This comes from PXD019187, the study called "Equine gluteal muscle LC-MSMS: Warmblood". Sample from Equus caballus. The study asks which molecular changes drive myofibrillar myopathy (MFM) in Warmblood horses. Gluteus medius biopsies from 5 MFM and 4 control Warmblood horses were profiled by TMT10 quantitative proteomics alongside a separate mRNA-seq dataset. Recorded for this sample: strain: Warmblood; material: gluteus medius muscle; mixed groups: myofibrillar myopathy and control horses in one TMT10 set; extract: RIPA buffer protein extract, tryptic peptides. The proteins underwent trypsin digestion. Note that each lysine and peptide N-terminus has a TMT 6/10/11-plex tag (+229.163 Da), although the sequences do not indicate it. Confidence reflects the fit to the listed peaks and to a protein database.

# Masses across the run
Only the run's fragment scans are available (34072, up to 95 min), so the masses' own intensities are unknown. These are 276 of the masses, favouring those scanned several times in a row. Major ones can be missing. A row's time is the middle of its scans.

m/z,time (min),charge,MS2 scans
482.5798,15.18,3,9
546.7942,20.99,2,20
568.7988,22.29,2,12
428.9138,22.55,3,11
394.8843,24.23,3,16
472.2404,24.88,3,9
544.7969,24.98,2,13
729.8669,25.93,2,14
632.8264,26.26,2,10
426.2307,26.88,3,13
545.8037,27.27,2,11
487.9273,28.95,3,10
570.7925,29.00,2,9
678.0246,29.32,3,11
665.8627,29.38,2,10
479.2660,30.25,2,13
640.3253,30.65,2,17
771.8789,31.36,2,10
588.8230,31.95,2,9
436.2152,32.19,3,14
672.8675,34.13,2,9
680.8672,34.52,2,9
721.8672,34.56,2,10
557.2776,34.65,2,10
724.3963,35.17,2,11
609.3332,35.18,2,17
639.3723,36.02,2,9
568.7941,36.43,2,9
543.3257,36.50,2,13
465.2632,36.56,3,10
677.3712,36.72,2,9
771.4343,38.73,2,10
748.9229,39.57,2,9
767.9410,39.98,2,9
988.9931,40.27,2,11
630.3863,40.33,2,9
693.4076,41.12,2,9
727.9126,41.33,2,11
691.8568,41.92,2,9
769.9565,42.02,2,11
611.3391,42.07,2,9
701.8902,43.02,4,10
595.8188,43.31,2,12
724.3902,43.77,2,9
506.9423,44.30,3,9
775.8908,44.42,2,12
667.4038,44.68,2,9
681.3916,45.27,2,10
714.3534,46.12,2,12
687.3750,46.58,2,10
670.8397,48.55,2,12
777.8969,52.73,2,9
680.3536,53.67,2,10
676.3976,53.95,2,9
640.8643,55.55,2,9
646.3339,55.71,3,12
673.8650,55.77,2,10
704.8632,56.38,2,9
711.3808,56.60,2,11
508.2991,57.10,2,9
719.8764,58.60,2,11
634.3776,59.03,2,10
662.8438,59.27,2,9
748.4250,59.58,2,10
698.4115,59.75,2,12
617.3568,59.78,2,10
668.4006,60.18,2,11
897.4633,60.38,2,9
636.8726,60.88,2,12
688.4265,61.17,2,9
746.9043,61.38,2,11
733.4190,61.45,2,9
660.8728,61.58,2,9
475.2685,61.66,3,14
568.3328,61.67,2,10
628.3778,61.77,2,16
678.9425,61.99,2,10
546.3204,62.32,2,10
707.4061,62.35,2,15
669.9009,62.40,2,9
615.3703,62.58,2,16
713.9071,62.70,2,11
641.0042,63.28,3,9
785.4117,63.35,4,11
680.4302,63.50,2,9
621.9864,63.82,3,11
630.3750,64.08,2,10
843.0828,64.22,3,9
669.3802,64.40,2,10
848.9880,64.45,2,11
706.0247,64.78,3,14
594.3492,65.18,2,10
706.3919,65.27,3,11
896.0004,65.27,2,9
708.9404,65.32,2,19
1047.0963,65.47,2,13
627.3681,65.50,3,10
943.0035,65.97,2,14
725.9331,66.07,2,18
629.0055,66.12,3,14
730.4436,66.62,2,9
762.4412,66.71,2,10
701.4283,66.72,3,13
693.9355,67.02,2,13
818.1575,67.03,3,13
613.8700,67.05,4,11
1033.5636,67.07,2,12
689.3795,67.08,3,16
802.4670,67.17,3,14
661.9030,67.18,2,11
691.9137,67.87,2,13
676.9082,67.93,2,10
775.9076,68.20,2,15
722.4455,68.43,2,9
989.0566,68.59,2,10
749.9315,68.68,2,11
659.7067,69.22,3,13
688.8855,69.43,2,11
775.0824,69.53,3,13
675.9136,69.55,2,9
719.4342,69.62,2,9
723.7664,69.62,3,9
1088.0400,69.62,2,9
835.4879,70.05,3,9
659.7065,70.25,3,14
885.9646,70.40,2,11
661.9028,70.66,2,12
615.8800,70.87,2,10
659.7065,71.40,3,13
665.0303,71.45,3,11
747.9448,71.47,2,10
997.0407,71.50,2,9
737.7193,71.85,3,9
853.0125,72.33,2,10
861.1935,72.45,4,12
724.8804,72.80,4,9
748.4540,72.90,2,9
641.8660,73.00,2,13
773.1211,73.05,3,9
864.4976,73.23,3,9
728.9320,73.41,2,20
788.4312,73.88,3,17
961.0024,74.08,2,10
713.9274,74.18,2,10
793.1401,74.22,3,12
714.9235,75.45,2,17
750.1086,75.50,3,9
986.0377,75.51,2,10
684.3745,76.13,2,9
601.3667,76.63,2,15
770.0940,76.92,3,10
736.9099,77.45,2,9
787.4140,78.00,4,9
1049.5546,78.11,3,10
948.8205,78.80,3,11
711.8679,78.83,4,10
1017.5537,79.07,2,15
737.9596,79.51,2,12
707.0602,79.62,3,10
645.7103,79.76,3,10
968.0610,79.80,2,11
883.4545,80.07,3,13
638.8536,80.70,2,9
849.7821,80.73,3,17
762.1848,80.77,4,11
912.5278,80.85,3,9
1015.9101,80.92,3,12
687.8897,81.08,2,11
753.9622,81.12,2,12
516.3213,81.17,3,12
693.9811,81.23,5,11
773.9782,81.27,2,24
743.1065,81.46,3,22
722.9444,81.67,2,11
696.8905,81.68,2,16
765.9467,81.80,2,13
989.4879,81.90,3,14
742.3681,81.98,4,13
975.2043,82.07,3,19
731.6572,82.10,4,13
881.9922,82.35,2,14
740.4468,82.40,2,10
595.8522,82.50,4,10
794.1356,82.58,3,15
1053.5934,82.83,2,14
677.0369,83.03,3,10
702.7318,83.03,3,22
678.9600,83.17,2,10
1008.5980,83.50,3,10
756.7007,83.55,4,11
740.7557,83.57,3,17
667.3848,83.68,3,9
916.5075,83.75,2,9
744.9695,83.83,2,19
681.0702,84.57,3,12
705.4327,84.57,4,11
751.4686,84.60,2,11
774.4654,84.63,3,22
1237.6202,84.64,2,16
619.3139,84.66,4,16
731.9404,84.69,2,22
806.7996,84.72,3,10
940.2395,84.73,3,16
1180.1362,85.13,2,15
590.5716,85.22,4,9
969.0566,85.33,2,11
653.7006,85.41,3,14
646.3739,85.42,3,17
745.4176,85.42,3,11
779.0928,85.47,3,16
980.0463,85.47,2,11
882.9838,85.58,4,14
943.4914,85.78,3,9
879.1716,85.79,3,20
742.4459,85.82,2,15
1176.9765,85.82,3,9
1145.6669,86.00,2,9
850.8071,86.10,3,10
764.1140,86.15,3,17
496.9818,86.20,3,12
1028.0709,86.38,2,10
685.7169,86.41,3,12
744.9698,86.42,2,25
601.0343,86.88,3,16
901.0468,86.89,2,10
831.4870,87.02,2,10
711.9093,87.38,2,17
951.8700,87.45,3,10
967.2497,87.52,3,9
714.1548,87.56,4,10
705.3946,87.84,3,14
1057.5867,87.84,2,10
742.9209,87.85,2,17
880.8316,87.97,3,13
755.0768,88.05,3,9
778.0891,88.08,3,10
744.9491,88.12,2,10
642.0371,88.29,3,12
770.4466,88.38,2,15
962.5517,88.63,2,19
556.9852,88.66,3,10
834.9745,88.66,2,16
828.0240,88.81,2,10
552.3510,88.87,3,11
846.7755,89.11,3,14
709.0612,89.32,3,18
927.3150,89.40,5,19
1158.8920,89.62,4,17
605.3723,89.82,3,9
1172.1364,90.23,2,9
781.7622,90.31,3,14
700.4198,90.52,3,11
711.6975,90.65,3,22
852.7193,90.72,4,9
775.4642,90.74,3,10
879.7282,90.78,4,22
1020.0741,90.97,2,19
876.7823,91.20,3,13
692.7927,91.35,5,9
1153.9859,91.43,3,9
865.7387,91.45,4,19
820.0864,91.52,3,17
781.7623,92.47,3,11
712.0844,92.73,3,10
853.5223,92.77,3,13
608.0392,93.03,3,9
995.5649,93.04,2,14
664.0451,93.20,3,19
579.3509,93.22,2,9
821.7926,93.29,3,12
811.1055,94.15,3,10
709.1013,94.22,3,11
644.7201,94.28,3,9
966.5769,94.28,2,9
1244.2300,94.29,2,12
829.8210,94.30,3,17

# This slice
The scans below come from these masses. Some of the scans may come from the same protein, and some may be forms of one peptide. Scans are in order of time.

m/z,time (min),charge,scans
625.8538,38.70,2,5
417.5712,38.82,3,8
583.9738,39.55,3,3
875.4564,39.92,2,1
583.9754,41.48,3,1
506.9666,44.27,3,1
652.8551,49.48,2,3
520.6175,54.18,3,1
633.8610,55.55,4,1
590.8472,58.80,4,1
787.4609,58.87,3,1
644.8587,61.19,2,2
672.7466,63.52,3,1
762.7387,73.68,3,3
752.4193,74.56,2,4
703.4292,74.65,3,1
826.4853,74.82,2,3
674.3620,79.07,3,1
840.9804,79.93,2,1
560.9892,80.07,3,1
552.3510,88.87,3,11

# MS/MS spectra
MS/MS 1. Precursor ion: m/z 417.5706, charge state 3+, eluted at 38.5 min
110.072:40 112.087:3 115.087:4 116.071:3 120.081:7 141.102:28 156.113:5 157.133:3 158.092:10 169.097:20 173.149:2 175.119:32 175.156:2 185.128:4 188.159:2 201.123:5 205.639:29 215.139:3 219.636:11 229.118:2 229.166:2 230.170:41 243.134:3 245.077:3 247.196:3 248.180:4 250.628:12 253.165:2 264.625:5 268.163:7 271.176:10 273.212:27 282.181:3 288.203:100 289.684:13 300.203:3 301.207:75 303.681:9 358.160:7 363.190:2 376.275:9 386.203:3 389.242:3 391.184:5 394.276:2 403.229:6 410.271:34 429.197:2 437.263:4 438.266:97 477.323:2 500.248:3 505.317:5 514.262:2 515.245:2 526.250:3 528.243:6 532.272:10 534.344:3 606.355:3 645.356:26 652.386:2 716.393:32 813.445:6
Possible identities: {"AHPALEDLR": "almost certain"}
From: Apolipoprotein A-I (APOA1, A0A9L0RR06)
What each peak is:
288.203 → y2+
438.266 → b2+
301.207 → b1+
230.170 → whole tag
110.072 → imm(H)
410.271 → a2+
175.119 → y1+
716.393 → y6+
141.102 → internal PA-CO
273.212 → a1+
645.356 → y5+
169.097 → internal PA
219.636 → b2++
271.176 → y2-NH3+
532.272 → y4+
158.092 → y1-NH3+
303.681 → b4++
358.160 → internal LED
268.163 → b3++
403.229 → y3+
813.445 → y7+
201.123 → internal DL-CO
185.128 → internal AL
245.077 → internal ED
157.133 → internal AL-CO
215.139 → internal LE-CO
386.203 → y3-NH3+
112.087 → imm(R-NH3)
243.134 → internal LE
526.250 → internal PALED
282.181 → internal PAL
606.355 → b4+
429.197 → internal ALED
229.118 → internal DL
515.245 → y4-NH3+
514.262 → y4-H2O+

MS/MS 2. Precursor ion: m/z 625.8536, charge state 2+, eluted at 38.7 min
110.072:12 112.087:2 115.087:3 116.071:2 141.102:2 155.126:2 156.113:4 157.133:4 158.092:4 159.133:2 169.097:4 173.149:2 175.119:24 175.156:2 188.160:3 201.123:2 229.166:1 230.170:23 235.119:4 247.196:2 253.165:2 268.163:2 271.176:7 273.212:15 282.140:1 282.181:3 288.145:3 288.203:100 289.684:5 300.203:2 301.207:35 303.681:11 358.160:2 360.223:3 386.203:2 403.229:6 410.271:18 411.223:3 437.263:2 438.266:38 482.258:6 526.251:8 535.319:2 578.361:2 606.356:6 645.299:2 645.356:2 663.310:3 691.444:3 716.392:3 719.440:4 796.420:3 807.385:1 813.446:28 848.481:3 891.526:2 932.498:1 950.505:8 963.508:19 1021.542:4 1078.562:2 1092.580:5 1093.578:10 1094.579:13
The same neutral mass as scan 1, in a different charge state and at about the same time. Recurring here: that scan's b4+, b4++, y1+, y2+, y3+, y5+, y6+ and y7+.
Possible identities: {"AHPALEDLR": "almost certain"}
From: Apolipoprotein A-I (APOA1, A0A9L0RR06)
What each peak is:
288.203 → y2+
438.266 → b2+
301.207 → b1+
813.446 → y7+
175.119 → y1+
230.170 → whole tag
963.508 → b7+
410.271 → a2+
273.212 → a1+
110.072 → imm(H)
303.681 → b4++
526.251 → internal PALED
950.505 → y8+
271.176 → y2-NH3+
482.258 → b7++
403.229 → y3+
606.356 → b4+
169.097 → internal PA
158.092 → y1-NH3+
719.440 → b5+
235.119 → internal HP
716.392 → y6+
848.481 → b6+
360.223 → b5++
411.223 → internal PALE
796.420 → y7-NH3+
282.181 → internal PAL
691.444 → a5+
358.160 → internal LED
141.102 → internal PA-CO
112.087 → imm(R-NH3)
386.203 → y3-NH3+
535.319 → b3+
578.361 → a4+
645.356 → y5+
932.498 → y8-H2O+

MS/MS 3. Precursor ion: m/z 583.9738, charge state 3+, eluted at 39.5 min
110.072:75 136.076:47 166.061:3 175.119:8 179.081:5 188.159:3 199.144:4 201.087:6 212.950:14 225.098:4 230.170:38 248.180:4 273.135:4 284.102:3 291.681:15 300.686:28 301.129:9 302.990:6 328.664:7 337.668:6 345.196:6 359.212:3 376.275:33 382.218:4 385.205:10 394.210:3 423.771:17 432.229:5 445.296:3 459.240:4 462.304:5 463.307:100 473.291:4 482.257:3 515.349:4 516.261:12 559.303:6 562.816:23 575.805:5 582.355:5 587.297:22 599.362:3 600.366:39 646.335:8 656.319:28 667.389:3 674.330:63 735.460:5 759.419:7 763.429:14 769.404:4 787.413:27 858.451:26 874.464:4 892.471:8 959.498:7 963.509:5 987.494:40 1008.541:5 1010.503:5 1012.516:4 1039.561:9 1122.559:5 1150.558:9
Possible identities: {"DGGGASLAEYHSK": "almost certain"}
From: Apolipoprotein A-I (APOA1, A0A9L0RR06)
What each peak is:
463.307 → y2+
110.072 → imm(H)
674.330 → b6+
136.076 → imm(Y)
987.494 → b9+
600.366 → y3+
230.170 → whole tag
376.275 → y1+
300.686 → y3++
656.319 → b6-H2O+
787.413 → b7+
858.451 → b8+
587.297 → b5+
291.681 → y3-H2O++
763.429 → y4+
516.261 → b4+
301.129 → internal YH
1150.558 → b10+
646.335 → a6+
892.471 → y5+
959.498 → a9+
759.419 → a7+
559.303 → a5+
201.087 → internal AE
345.196 → b1+
1122.559 → a10+
582.355 → y3-H2O+
963.509 → y6+
273.135 → internal YH-CO
769.404 → b7-H2O+
225.098 → internal HS
874.464 → y5-H2O+
382.218 → y4++
459.240 → b3+
445.296 → y2-H2O+
482.257 → y6++

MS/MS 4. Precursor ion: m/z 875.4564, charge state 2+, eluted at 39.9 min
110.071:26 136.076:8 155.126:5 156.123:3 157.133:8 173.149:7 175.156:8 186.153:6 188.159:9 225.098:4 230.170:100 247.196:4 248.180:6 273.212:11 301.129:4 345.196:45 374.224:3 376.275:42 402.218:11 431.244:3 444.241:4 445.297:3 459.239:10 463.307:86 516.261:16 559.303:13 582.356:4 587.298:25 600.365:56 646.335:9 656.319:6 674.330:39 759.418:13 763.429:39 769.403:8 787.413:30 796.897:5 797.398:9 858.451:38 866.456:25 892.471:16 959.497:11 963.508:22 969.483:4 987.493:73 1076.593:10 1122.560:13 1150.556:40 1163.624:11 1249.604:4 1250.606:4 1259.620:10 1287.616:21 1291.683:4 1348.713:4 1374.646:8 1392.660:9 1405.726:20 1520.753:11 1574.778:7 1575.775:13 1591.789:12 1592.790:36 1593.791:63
The same neutral mass as scan 3, at another charge and at about the same time. Shared peaks include that scan's b9+, b10+, y1+, y2+, y3+, y4+, y5+ and y6+.
Possible identities: {"DGGGASLAEYHSK": "almost certain"}
From: Apolipoprotein A-I (APOA1, A0A9L0RR06)
What each peak is:
230.170 → whole tag
463.307 → y2+
987.493 → b9+
600.365 → y3+
345.196 → b1+
376.275 → y1+
1150.556 → b10+
763.429 → y4+
674.330 → b6+
858.451 → b8+
787.413 → b7+
110.071 → imm(H)
866.456 → prec-H2O++
587.298 → b5+
963.508 → y6+
1287.616 → b11+
1405.726 → y12+
892.471 → y5+
516.261 → b4+
559.303 → a5+
759.418 → a7+
1122.560 → a10+
402.218 → b2+
959.497 → a9+
1163.624 → y8+
1259.620 → a11+
1076.593 → y7+
459.239 → b3+
646.335 → a6+
769.403 → b7-H2O+
1374.646 → b12+
136.076 → imm(Y)
656.319 → b6-H2O+
582.356 → y3-H2O+
1291.683 → y10+
1348.713 → y11+
969.483 → b9-H2O+
301.129 → internal YH
225.098 → internal HS
431.244 → a3+
445.297 → y2-H2O+
374.224 → a2+

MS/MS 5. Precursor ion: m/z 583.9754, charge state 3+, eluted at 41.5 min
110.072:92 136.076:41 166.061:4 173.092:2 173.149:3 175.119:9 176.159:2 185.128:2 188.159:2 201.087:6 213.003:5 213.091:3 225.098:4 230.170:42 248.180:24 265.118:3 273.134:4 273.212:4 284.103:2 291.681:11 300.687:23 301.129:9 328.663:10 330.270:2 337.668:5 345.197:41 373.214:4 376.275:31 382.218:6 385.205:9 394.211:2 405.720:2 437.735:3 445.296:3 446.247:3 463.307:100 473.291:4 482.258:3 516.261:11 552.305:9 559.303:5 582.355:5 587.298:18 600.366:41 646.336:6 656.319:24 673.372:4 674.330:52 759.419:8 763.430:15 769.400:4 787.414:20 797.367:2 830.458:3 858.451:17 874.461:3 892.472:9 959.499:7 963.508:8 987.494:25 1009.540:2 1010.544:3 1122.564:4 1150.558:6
The same precursor as scan 3, but 2 min later. Recurring here: that scan's y2+, y3+, y3++, y4+, y4++, y5+, y6+ and y6++.
Possible identities: {"DGGGASLAEYHSK": "almost certain"}
From: Apolipoprotein A-I (APOA1, A0A9L0RR06)
What each peak is:
463.307 → y2+
110.072 → imm(H)
674.330 → b6+
230.170 → whole tag
600.366 → y3+
136.076 → imm(Y)
345.197 → b1+
376.275 → y1+
987.494 → b9+
656.319 → b6-H2O+
300.687 → y3++
787.414 → b7+
587.298 → b5+
858.451 → b8+
763.430 → y4+
291.681 → y3-H2O++
516.261 → b4+
892.472 → y5+
301.129 → internal YH
759.419 → a7+
963.508 → y6+
959.499 → a9+
1150.558 → b10+
201.087 → internal AE
646.336 → a6+
382.218 → y4++
559.303 → a5+
582.355 → y3-H2O+
273.134 → internal YH-CO
225.098 → internal HS
1122.564 → a10+
769.400 → b7-H2O+
373.214 → y4-H2O++
445.296 → y2-H2O+
874.461 → y5-H2O+
482.258 → y6++
830.458 → a8+
437.735 → y5-H2O++
185.128 → internal LA
173.092 → internal AE-CO

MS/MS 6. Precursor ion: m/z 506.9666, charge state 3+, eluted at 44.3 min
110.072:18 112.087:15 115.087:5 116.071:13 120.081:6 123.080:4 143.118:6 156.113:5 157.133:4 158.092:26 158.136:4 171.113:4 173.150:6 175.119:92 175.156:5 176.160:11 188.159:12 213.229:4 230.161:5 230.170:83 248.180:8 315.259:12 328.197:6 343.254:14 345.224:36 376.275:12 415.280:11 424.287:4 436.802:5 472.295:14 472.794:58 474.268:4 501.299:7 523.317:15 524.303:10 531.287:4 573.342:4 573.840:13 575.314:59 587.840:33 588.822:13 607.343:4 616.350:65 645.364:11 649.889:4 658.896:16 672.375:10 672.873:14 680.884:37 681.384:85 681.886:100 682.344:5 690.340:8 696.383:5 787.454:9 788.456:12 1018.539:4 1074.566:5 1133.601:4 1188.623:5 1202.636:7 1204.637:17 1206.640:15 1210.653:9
Possible identities: {"LEKDTEGLR": "almost certain"}
From: Apolipoprotein A-I (APOA1, A0A9L0RR06)
What each peak is:
175.119 → y1+
230.170 → whole tag
616.350 → b7++
575.314 → y5+
472.794 → b4++
345.224 → y3+
587.840 → b6++
158.092 → y1-NH3+
523.317 → b5++
112.087 → imm(R-NH3)
472.295 → b2+
343.254 → b1+
588.822 → y8++
315.259 → a1+
415.280 → b3++
524.303 → y7++
690.340 → y6+
328.197 → y3-NH3+
143.118 → internal GL-CO
607.343 → b7-H2O++
171.113 → internal GL
474.268 → y4+

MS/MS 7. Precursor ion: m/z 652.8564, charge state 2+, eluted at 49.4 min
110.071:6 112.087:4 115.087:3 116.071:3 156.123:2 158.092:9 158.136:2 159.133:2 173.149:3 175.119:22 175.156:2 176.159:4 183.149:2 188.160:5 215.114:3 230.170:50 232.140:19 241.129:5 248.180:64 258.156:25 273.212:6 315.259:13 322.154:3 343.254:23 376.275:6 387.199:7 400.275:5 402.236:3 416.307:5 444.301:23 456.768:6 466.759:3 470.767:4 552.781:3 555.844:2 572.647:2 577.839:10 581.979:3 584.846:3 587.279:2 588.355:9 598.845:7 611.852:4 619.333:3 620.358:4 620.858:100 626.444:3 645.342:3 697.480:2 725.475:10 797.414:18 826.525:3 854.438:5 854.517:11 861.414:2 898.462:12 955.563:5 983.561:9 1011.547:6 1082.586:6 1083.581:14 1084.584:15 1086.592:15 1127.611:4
Possible identities: {"LTPLAEEM(+15.99)R": "almost certain"}
From: Apolipoprotein A-I (APOA1, A0A9L0RR06)
What each peak is:
620.858 → prec-CH4SO++
230.170 → whole tag
258.156 → y2-CH4SO+
343.254 → b1+
444.301 → b2+
175.119 → y1+
797.414 → y7-CH4SO+
315.259 → a1+
898.462 → y8-CH4SO+
854.517 → b6+
725.475 → b5+
983.561 → b7+
158.092 → y1-NH3+
387.199 → y3-CH4SO+
955.563 → a7+
416.307 → a2+
112.087 → imm(R-NH3)
322.154 → y2+
826.525 → a6+
861.414 → y7+
697.480 → a5+
587.279 → y5-CH4SO+

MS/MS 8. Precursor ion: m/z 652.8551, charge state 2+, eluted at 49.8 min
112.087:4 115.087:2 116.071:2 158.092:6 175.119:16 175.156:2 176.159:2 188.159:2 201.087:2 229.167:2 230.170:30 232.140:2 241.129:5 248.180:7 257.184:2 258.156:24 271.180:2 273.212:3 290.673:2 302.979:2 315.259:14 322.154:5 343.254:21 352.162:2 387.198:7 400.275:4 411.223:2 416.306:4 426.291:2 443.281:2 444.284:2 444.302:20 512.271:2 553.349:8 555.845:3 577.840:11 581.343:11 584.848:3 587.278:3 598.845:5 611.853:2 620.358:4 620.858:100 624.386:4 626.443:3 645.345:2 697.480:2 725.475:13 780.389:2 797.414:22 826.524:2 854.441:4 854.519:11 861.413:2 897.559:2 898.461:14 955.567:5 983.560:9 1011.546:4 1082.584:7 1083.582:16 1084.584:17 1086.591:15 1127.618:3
The same precursor as scan 7 and at about the same time. Shared peaks include that scan's b1+, b2+, b5+, b6+, b7+, y1+, y2+ and y7+.
Possible identities: {"LTPLAEEM(+15.99)R": "almost certain"}
From: Apolipoprotein A-I (APOA1, A0A9L0RR06)
What each peak is:
620.858 → prec-CH4SO++
230.170 → whole tag
258.156 → y2-CH4SO+
797.414 → y7-CH4SO+
343.254 → b1+
444.302 → b2+
175.119 → y1+
898.461 → y8-CH4SO+
315.259 → a1+
725.475 → b5+
854.519 → b6+
983.560 → b7+
387.198 → y3-CH4SO+
158.092 → y1-NH3+
322.154 → y2+
955.567 → a7+
112.087 → imm(R-NH3)
416.306 → a2+
587.278 → y5-CH4SO+
826.524 → a6+
411.223 → internal PLAE
861.413 → y7+
426.291 → b2-H2O+
697.480 → a5+

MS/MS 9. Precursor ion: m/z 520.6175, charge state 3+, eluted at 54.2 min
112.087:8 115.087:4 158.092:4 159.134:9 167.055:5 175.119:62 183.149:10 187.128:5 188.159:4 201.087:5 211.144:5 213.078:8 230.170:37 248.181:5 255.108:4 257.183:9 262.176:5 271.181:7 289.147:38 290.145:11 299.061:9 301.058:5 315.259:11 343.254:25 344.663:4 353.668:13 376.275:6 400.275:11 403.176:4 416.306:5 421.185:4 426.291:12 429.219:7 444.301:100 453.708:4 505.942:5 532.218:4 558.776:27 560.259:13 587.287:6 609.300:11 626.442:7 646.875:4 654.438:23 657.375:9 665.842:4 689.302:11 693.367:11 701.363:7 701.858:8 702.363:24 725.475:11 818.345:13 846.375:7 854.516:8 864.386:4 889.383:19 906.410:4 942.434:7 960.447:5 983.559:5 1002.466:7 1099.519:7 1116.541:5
Relative to scan 7, this peptide measures about 255.13 Da heavier. The peaks in common include that scan's b1+, b2+, b5+, b6+, b7+ and y1+. Shifted by that mass: scan 7's y7+ to 1116.541 (y9+ here).
Possible identities: {"LTPLAEEMRDR": "almost certain"}
From: Apolipoprotein A-I (APOA1, A0A9L0RR06)
What each peak is:
444.301 → b2+
175.119 → y1+
289.147 → y4++
230.170 → whole tag
558.776 → y9++
343.254 → b1+
654.438 → b4+
889.383 → y7-NH3+
560.259 → y4-NH3+
353.668 → y5++
818.345 → y6-NH3+
426.291 → b2-H2O+
689.302 → y5-NH3+
315.259 → a1+
725.475 → b5+
609.300 → y10++
290.145 → y2+
693.367 → b10++
183.149 → internal PL-CO
112.087 → imm(R-NH3)
854.516 → b6+
626.442 → a4+
1002.466 → y8-NH3+
1099.519 → y9-NH3+
429.219 → y3-NH3+
1116.541 → y9+
201.087 → internal AE
211.144 → internal PL
416.306 → a2+
983.559 → b7+
158.092 → y1-NH3+
453.708 → y7++
906.410 → y7+
344.663 → y5-H2O++
532.218 → internal EMRD
403.176 → internal MRD

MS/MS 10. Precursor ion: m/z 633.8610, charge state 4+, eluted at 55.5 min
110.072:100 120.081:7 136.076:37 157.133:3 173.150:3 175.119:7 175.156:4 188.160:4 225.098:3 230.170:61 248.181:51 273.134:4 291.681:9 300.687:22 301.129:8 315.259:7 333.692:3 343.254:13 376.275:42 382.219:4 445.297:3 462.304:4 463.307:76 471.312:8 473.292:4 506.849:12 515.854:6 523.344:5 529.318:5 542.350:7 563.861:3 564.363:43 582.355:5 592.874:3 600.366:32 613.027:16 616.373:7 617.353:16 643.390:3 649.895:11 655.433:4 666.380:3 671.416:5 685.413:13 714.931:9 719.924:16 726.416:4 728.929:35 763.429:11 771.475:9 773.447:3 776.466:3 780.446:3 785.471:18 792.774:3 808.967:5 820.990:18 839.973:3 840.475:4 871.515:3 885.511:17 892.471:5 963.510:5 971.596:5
Against scan 5, this peptide measures about 782.51 Da heavier. Recurring here: that scan's y1+, y2+, y3+, y3++, y4+, y4++, y5+ and y6+.
Possible identities: {"LQALKDGGGASLAEYHSK": "almost certain"}
From: Apolipoprotein A-I (APOA1, A0A9L0RR06)
What each peak is:
110.072 → imm(H)
463.307 → y2+
230.170 → whole tag
564.363 → b6++
376.275 → y1+
136.076 → imm(Y)
728.929 → b11++
600.366 → y3+
300.687 → y3++
785.471 → b12++
820.990 → b13++
885.511 → b14++
719.924 → b11-H2O++
685.413 → b10++
343.254 → b1+
506.849 → b5++
649.895 → b9++
763.429 → y4+
291.681 → y3-H2O++
301.129 → internal YH
471.312 → b2+
315.259 → a1+
542.350 → b3+
892.471 → y5+
963.510 → y6+
582.355 → y3-H2O+
273.134 → internal YH-CO
655.433 → b4+
382.219 → y4++
473.292 → internal KD
592.874 → b7++
776.466 → b12-H2O++
225.098 → internal HS
445.297 → y2-H2O+

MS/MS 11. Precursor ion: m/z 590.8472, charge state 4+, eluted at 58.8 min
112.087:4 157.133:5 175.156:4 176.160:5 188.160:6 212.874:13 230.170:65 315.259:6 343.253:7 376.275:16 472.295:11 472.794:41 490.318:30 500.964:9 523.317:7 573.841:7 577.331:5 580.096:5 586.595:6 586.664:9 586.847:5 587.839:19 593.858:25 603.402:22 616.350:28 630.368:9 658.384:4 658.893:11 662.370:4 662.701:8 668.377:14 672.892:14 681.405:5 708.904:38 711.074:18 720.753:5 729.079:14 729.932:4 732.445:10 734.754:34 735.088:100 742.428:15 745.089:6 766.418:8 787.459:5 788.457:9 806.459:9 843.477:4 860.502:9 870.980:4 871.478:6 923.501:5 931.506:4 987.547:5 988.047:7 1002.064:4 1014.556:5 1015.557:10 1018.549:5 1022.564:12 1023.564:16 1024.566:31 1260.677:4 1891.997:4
Against scan 6, this peptide measures about 841.48 Da heavier. The peaks in common include scan 6's b1+, b2+, b4++, b5++, b6++ and b7++.
Possible identities: {"LEKDTEGLRQELNK": "almost certain"}
From: Apolipoprotein A-I (APOA1, A0A9L0RR06)
What each peak is:
230.170 → whole tag
472.794 → b4++
708.904 → y10++
490.318 → y2+
616.350 → b7++
593.858 → y8++
603.402 → y3+
587.839 → b6++
376.275 → y1+
742.428 → b9-NH3++
672.892 → b8++
472.295 → b2+
732.445 → y4+
860.502 → y5+
500.964 → b9+++
586.664 → b11+++
630.368 → y12+++
806.459 → b10-NH3++
662.701 → b13+++ isotope
766.418 → y11++
523.317 → b5++
343.253 → b1+
315.259 → a1+
586.595 → prec-NH3++++
871.478 → b11-NH3++ isotope
787.459 → prec+++
586.847 → prec-NH3++++ isotope
843.477 → y5-NH3+
662.370 → b13+++
870.980 → b11-NH3++
658.384 → y9++
112.087 → imm(R-NH3)

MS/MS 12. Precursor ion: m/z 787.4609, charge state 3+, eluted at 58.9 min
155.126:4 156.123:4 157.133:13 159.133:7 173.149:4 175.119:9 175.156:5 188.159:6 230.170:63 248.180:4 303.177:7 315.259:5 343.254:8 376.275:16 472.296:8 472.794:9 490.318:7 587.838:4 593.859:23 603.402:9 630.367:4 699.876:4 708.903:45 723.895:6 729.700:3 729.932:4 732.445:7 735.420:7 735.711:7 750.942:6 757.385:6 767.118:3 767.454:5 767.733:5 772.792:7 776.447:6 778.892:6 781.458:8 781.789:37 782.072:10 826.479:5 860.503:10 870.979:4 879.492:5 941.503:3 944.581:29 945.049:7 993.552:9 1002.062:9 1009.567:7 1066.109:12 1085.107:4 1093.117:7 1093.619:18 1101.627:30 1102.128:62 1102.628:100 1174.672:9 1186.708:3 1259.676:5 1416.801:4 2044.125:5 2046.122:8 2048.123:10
Same neutral mass as scan 11, at another charge and at about the same time. The peaks in common include scan 11's y1+, y2+, y3+, y4+, y5+, y8++, y10++ and y12+++.
Possible identities: {"LEKDTEGLRQELNK": "almost certain"}
From: Apolipoprotein A-I (APOA1, A0A9L0RR06)
What each peak is:
230.170 → whole tag
708.903 → y10++
781.789 → prec-NH3+++
944.581 → b4+
593.859 → y8++
376.275 → y1+
860.503 → y5+
472.794 → b4++
603.402 → y3+
1174.672 → b6+
343.254 → b1+
472.296 → b2+
781.458 → prec-H2O+++
490.318 → y2+
1009.567 → y13++
945.049 → y12++
732.445 → y4+
750.942 → b9++
315.259 → a1+
879.492 → b11++
630.367 → y12+++
1416.801 → y10+
870.979 → b11-NH3++
587.838 → b6++
1186.708 → y8+

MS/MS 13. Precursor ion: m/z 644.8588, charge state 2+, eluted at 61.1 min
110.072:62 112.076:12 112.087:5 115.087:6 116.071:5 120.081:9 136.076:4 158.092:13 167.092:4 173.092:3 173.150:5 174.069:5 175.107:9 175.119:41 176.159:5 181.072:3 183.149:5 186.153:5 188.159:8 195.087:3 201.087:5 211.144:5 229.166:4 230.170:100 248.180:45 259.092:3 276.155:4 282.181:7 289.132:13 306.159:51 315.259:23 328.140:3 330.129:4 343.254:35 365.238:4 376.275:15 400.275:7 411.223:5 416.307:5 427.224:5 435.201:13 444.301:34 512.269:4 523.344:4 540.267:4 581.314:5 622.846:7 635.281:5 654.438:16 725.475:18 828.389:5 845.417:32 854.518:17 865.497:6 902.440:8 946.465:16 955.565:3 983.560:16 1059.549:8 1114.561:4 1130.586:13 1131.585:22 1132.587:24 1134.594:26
Against scan 8, this peptide measures about 15.99 Da lighter. The peaks in common include scan 8's b1+, b2+, b5+, b6+, b7+ and y1+. Shifted by that mass: scan 8's y2+ to 306.159, y7+ to 845.417.
Possible identities: {"LTPLAEEMR": "almost certain"}
From: Apolipoprotein A-I (APOA1, A0A9L0RR06)
What each peak is:
230.170 → whole tag
306.159 → y2+
175.119 → y1+
343.254 → b1+
444.301 → b2+
845.417 → y7+
315.259 → a1+
725.475 → b5+
854.518 → b6+
946.465 → y8+
654.438 → b4+
983.560 → b7+
158.092 → y1-NH3+
435.201 → y3+
289.132 → y2-NH3+
282.181 → internal PLA
112.087 → imm(R-NH3)
416.307 → a2+
201.087 → internal AE
635.281 → y5+
183.149 → internal PL-CO
411.223 → internal PLAE
211.144 → internal PL
828.389 → y7-NH3+
523.344 → b3-H2O+
330.129 → internal AEE
540.267 → internal PLAEE
259.092 → internal EE
955.565 → a7+
173.092 → internal AE-CO

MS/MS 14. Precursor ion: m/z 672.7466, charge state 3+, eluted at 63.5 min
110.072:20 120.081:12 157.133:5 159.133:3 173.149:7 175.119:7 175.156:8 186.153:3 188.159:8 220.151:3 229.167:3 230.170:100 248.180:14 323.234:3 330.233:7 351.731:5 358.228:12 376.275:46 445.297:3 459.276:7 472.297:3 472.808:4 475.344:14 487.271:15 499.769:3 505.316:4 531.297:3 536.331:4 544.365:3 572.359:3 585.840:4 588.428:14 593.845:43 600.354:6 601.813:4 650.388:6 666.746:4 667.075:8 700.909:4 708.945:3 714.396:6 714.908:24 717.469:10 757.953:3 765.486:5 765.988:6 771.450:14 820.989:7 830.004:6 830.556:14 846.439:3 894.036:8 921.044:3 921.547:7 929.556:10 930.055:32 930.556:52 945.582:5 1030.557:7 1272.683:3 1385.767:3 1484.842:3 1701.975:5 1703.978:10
Possible identities: {"QELNKDLELVK": "almost certain"}
From: Apolipoprotein A-I (APOA1, A0A9L0RR06)
What each peak is:
230.170 → whole tag
376.275 → y1+
593.845 → b6++
714.908 → b8++
487.271 → b2+
475.344 → y2+
830.556 → y5+
588.428 → y3+
771.450 → b9++
358.228 → b1+
717.469 → y4+
667.075 → prec-NH3+++
820.989 → b10++
330.233 → a1+
459.276 → a2+
830.004 → y10++
765.988 → y9++ isotope
714.396 → b4+
650.388 → b7++
600.354 → b3+
765.486 → y9++
945.582 → y6+
536.331 → b5++
666.746 → prec-H2O+++
708.945 → y8++
572.359 → a3+

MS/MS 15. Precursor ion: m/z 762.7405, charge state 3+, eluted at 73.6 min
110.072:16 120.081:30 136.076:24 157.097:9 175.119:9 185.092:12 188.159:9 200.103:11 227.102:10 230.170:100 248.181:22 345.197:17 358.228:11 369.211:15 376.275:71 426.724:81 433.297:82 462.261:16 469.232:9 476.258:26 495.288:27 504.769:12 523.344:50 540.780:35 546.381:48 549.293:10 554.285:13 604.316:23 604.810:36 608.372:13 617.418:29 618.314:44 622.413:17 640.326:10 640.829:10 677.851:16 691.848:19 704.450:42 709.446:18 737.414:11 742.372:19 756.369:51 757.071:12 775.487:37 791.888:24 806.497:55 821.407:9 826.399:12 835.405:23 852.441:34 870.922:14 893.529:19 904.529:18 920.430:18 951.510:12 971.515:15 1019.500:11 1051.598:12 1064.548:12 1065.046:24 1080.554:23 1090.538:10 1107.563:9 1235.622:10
Possible identities: {"DSGREYVAQFEASALGK": "almost certain"}
From: Apolipoprotein A-I (APOA1, A0A9L0RR06)
What each peak is:
230.170 → whole tag
433.297 → y2+
376.275 → y1+
756.369 → b11++
546.381 → y3+
618.314 → b9++
704.450 → y5+
775.487 → y6+
120.081 → imm(F)
617.418 → y4+
791.888 → b12++
136.076 → imm(Y)
835.405 → b13++
691.848 → b10++
920.430 → b6-NH3+
904.529 → y7+
345.197 → b1+
971.515 → y16++
870.922 → b14++
554.285 → b8++
1051.598 → y8+
757.071 → prec-NH3+++
826.399 → b13-H2O++
1019.500 → b7-NH3+
200.103 → internal AQ
1090.538 → b8-NH3+
1235.622 → b9+
1107.563 → b8+
469.232 → b6++

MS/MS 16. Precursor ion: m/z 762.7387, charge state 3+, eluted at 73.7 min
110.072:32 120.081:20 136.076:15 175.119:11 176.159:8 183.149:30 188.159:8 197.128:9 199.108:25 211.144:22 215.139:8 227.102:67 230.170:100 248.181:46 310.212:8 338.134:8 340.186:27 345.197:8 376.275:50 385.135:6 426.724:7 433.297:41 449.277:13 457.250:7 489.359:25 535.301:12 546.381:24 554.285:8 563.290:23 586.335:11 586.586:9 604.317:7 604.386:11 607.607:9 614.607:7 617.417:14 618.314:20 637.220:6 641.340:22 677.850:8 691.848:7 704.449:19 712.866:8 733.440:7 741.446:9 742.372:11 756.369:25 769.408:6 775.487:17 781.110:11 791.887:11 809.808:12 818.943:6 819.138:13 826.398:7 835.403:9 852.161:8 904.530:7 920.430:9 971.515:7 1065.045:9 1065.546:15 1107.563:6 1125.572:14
The same precursor as scan 15 and at about the same time. Shared peaks include that scan's y1+, y2+, y3+, y4+, y5+, y6+, y7+ and y16++.
Possible identities: {"DSGREYVAQFEASALGK": "almost certain"}
From: Apolipoprotein A-I (APOA1, A0A9L0RR06)
What each peak is:
230.170 → whole tag
376.275 → y1+
433.297 → y2+
756.369 → b11++
546.381 → y3+
618.314 → b9++
120.081 → imm(F)
704.449 → y5+
775.487 → y6+
136.076 → imm(Y)
617.417 → y4+
791.887 → b12++
835.403 → b13++
920.430 → b6-NH3+
554.285 → b8++
345.197 → b1+
826.398 → b13-H2O++
691.848 → b10++
904.530 → y7+
971.515 → y16++
1107.563 → b8+

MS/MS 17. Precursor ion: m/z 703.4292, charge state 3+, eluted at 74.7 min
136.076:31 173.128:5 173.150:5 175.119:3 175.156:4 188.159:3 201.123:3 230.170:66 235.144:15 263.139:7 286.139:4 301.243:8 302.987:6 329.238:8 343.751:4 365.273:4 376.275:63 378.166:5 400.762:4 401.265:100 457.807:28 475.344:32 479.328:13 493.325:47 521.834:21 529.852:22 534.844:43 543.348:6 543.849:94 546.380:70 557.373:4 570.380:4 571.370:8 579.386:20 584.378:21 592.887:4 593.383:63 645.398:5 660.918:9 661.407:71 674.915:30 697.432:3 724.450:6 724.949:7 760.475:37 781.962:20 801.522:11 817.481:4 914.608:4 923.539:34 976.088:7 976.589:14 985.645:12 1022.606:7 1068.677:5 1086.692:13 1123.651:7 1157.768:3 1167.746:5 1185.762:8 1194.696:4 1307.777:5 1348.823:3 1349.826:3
Possible identities: {"VKDLATVYVDAVK": "almost certain"}
From: Apolipoprotein A-I (APOA1, A0A9L0RR06)
What each peak is:
401.265 → b3++
543.849 → b6++
661.407 → y4+
546.380 → y3+
230.170 → whole tag
593.383 → b7++
376.275 → y1+
493.325 → b5++
534.844 → b6-H2O++
760.475 → y5+
923.539 → y6+
475.344 → y2+
136.076 → imm(Y)
674.915 → b8++
457.807 → b4++
584.378 → b7-H2O++
781.962 → b10++
235.144 → internal VY-CO
1086.692 → b6+
985.645 → b5+
801.522 → b3+
329.238 → b1+
1185.762 → b7+
301.243 → a1+
263.139 → internal VY
724.949 → b9++ isotope
1022.606 → y7+
1123.651 → y8+
724.450 → b9++
1307.777 → y10+
173.128 → internal TV-CO
378.166 → internal YVD
1068.677 → b6-H2O+
1167.746 → b7-H2O+
1194.696 → y9+
286.139 → internal VDA
914.608 → b4+
817.481 → b11++
343.751 → b2++
1349.826 → b8+ isotope
1348.823 → b8+
1157.768 → a7+
697.432 → prec-H2O+++
201.123 → internal TV

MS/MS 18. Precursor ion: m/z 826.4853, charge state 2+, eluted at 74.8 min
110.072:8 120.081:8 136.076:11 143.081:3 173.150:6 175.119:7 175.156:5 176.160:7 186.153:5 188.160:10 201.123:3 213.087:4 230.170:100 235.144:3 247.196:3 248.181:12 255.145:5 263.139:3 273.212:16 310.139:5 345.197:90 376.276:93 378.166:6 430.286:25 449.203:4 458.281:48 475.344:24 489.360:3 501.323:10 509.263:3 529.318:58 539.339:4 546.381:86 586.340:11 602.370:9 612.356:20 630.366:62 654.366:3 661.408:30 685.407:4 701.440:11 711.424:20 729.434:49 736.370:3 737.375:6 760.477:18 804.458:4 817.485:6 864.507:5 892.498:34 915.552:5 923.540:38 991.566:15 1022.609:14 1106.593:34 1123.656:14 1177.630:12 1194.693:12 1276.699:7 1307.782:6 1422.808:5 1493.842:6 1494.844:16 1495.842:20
Relative to scan 17, this peptide measures about 456.31 Da lighter. Shared peaks include that scan's y3+, y4+, y5+, y6+, y7+, y8+, y9+ and y10+. Moved by the same mass: that scan's b8+ to 892.498 (b6+ here).
Possible identities: {"DLATVYVDAVK": "almost certain"}
From: Apolipoprotein A-I (APOA1, A0A9L0RR06)
What each peak is:
230.170 → whole tag
376.276 → y1+
345.197 → b1+
546.381 → y3+
630.366 → b4+
529.318 → b3+
729.434 → b5+
458.281 → b2+
923.540 → y6+
892.498 → b6+
1106.593 → b8+
661.408 → y4+
430.286 → a2+
475.344 → y2+
612.356 → b4-H2O+
711.424 → b5-H2O+
760.477 → y5+
991.566 → b7+
1123.656 → y8+
1022.609 → y7+
1177.630 → b9+
1194.693 → y9+
136.076 → imm(Y)
701.440 → a5+
501.323 → a3+
602.370 → a4+
1276.699 → b10+
378.166 → internal YVD
817.485 → prec-H2O++
1307.782 → y10+
864.507 → a6+
449.203 → internal YVDA
235.144 → internal VY-CO
201.123 → internal TV
263.139 → internal VY

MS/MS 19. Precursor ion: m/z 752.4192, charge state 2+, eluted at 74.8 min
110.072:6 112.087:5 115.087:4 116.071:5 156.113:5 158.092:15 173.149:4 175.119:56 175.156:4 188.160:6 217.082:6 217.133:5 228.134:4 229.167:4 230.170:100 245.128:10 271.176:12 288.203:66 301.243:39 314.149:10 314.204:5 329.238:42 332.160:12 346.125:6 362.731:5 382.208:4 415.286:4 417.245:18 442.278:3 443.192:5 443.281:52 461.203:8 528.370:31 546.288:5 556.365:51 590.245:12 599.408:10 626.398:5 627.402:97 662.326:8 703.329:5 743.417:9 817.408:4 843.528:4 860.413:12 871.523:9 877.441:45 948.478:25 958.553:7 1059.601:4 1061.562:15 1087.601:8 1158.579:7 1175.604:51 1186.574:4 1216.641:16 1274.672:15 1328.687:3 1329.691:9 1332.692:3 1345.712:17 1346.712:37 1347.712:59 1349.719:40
Possible identities: {"VNLAPFSEELR": "almost certain"}
From: Apolipoprotein A-I (APOA1, A0A9L0RR06)
What each peak is:
230.170 → whole tag
627.402 → b4+
288.203 → y2+
175.119 → y1+
443.281 → b2+
556.365 → b3+
1175.604 → y10+
877.441 → y7+
329.238 → b1+
301.243 → a1+
528.370 → a3+
948.478 → y8+
417.245 → y3+
1216.641 → b9+
158.092 → y1-NH3+
1061.562 → y9+
271.176 → y2-NH3+
590.245 → internal PFSEE
332.160 → internal PFS
860.413 → y7-NH3+
599.408 → a4+
314.149 → internal PFS-H2O
245.128 → internal PF
871.523 → b6+
743.417 → prec-H2O++
461.203 → internal PFSE
1087.601 → b8+
1158.579 → y10-NH3+
958.553 → b7+
217.082 → internal SE
346.125 → internal SEE
546.288 → y4+
217.133 → internal PF-CO
703.329 → internal PFSEEL
112.087 → imm(R-NH3)
415.286 → a2+
1059.601 → a8+
843.528 → a6+
228.134 → internal NL

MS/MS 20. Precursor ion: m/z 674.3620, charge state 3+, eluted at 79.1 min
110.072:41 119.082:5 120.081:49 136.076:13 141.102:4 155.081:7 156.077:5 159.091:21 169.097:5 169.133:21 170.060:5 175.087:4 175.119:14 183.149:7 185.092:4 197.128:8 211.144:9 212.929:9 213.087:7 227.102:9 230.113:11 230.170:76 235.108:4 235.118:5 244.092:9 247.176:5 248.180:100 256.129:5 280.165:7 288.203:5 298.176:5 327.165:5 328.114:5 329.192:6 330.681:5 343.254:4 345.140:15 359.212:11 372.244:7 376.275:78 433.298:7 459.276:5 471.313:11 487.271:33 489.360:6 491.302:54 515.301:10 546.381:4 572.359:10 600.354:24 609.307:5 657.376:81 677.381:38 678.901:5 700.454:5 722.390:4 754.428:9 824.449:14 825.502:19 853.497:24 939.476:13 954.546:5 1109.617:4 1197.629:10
Possible identities: {"EQLGPVTQDFWDK": "almost certain"}
From: Apolipoprotein A-I (APOA1, A0A9L0RR06)
What each peak is:
657.376 → b4+
376.275 → y1+
230.170 → whole tag
491.302 → y2+
120.081 → imm(F)
677.381 → y3+
487.271 → b2+
853.497 → b6+
600.354 → b3+
169.133 → internal PV-CO
159.091 → imm(W)
825.502 → a6+
345.140 → internal TQD
824.449 → y4+
939.476 → y5+
359.212 → b1+
230.113 → internal TQ
572.359 → a3+
1197.629 → b9+
754.428 → b5+
244.092 → internal QD
197.128 → internal PV
155.081 → internal GP
280.165 → internal PVT-H2O
459.276 → a2+
954.546 → b7+
298.176 → internal PVT
330.681 → y3-NH3++

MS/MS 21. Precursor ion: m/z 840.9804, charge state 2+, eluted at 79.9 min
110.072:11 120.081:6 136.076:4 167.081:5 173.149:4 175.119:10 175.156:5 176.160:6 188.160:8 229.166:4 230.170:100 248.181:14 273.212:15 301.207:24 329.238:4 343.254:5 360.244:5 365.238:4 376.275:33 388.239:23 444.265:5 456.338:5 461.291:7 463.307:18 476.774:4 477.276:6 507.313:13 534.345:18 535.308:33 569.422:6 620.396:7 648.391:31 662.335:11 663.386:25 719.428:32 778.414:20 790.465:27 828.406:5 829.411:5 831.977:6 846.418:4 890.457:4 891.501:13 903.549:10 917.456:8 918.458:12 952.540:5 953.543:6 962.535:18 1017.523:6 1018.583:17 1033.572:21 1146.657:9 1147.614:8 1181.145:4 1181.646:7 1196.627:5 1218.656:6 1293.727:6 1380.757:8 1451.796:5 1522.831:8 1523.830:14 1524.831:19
Possible identities: {"ASFLAAIDEASK": "almost certain"}
From: Apolipoprotein A-I (APOA1, A0A9L0RR06)
What each peak is:
230.170 → whole tag
535.308 → b3+
376.275 → y1+
719.428 → b5+
648.391 → b4+
790.465 → b6+
663.386 → y4+
301.207 → b1+
388.239 → b2+
1033.572 → y8+
778.414 → y5+
463.307 → y2+
962.535 → y7+
534.345 → y3+
1018.583 → b8+
273.212 → a1+
891.501 → y6+
507.313 → a3+
903.549 → b7+
1146.657 → y9+
1147.614 → b9+
1380.757 → y11+
620.396 → a4+
831.977 → prec-H2O++
120.081 → imm(F)
1218.656 → b10+
1293.727 → y10+
360.244 → a2+

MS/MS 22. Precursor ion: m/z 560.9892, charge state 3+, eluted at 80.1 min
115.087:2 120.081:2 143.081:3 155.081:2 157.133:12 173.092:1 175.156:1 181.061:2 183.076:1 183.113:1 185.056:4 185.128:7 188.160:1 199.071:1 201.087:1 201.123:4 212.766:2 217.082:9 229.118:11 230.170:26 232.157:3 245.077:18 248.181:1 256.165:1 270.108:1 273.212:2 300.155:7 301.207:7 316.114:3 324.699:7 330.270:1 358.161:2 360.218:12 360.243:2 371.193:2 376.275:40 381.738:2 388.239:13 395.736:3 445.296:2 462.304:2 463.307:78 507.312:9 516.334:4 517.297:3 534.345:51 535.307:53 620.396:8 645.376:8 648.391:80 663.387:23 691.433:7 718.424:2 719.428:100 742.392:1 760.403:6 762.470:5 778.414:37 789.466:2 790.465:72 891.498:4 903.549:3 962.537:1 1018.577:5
The same neutral mass as scan 21, in a different charge state and at about the same time. Shared peaks include that scan's b8+, y1+, y2+, y3+, y4+, y5+, y6+ and y7+.
Possible identities: {"ASFLAAIDEASK": "almost certain"}
From: Apolipoprotein A-I (APOA1, A0A9L0RR06)
What each peak is:
719.428 → b5+
648.391 → b4+
463.307 → y2+
790.465 → b6+
535.307 → b3+
534.345 → y3+
376.275 → y1+
778.414 → y5+
230.170 → whole tag
663.387 → y4+
245.077 → internal DE
388.239 → b2+
157.133 → internal LA-CO
229.118 → internal ID
507.312 → a3+
217.082 → internal DE-CO
620.396 → a4+
645.376 → y4-H2O+
301.207 → b1+
185.128 → internal LA
300.155 → internal AID
691.433 → a5+
760.403 → y5-H2O+
762.470 → a6+
1018.577 → b8+
201.123 → internal ID-CO
891.498 → y6+
516.334 → y3-H2O+
316.114 → internal DEA
903.549 → b7+
143.081 → internal AA
232.157 → y2++
273.212 → a1+
120.081 → imm(F)
358.161 → internal IDE
445.296 → y2-H2O+
360.243 → a2+
371.193 → internal AAID
115.087 → internal AA-CO
962.537 → y7+
173.092 → internal EA-CO
183.076 → internal EA-H2O
201.087 → internal EA
256.165 → internal LAA

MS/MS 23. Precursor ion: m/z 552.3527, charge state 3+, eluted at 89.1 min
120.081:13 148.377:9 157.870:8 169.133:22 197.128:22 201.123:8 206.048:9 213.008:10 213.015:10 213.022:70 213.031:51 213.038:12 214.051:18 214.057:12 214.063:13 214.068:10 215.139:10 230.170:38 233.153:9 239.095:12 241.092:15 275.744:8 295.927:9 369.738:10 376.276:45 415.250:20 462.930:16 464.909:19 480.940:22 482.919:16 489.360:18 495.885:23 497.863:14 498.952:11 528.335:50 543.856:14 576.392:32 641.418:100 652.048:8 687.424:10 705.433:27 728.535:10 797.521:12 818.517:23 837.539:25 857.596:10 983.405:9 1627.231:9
Possible identities: {"QGLLPVLESLK": "almost certain"}
From: Apolipoprotein A-I (APOA1, A0A9L0RR06)
What each peak is:
641.418 → b4+
528.335 → b3+
376.276 → y1+
230.170 → whole tag
576.392 → y3+
705.433 → y4+
837.539 → b6+
818.517 → y5+
415.250 → b2+
489.360 → y2+
687.424 → y4-H2O+

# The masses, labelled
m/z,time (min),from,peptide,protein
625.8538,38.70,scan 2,AHPALEDLR,APOA1
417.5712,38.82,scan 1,AHPALEDLR,APOA1
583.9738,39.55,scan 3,DGGGASLAEYHSK,APOA1
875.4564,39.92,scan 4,DGGGASLAEYHSK,APOA1
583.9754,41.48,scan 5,DGGGASLAEYHSK,APOA1
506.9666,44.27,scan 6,LEKDTEGLR,APOA1
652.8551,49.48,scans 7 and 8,LTPLAEEM(+15.99)R,APOA1
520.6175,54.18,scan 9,LTPLAEEMRDR,APOA1
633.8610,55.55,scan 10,LQALKDGGGASLAEYHSK,APOA1
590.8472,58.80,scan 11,LEKDTEGLRQELNK,APOA1
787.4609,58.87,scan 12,LEKDTEGLRQELNK,APOA1
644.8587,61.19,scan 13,LTPLAEEMR,APOA1
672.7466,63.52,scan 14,QELNKDLELVK,APOA1
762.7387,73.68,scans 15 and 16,DSGREYVAQFEASALGK,APOA1
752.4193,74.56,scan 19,VNLAPFSEELR,APOA1
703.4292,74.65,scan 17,VKDLATVYVDAVK,APOA1
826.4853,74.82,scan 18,DLATVYVDAVK,APOA1
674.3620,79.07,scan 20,EQLGPVTQDFWDK,APOA1
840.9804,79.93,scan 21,ASFLAAIDEASK,APOA1
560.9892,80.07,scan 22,ASFLAAIDEASK,APOA1
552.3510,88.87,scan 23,QGLLPVLESLK,APOA1

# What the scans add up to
- Scans 1, 2, 3, 4, 5, 6, 7, 8, 9, 10, 11, 12, 13, 14, 15, 16, 17, 18, 19, 20, 21, 22 and 23: 15 peptides of Apolipoprotein A-I (APOA1, A0A9L0RR06). These scans cover residues 34-63, 85-117, 149-159, 169-179, 186-203 and 215-246 of its 251 residues.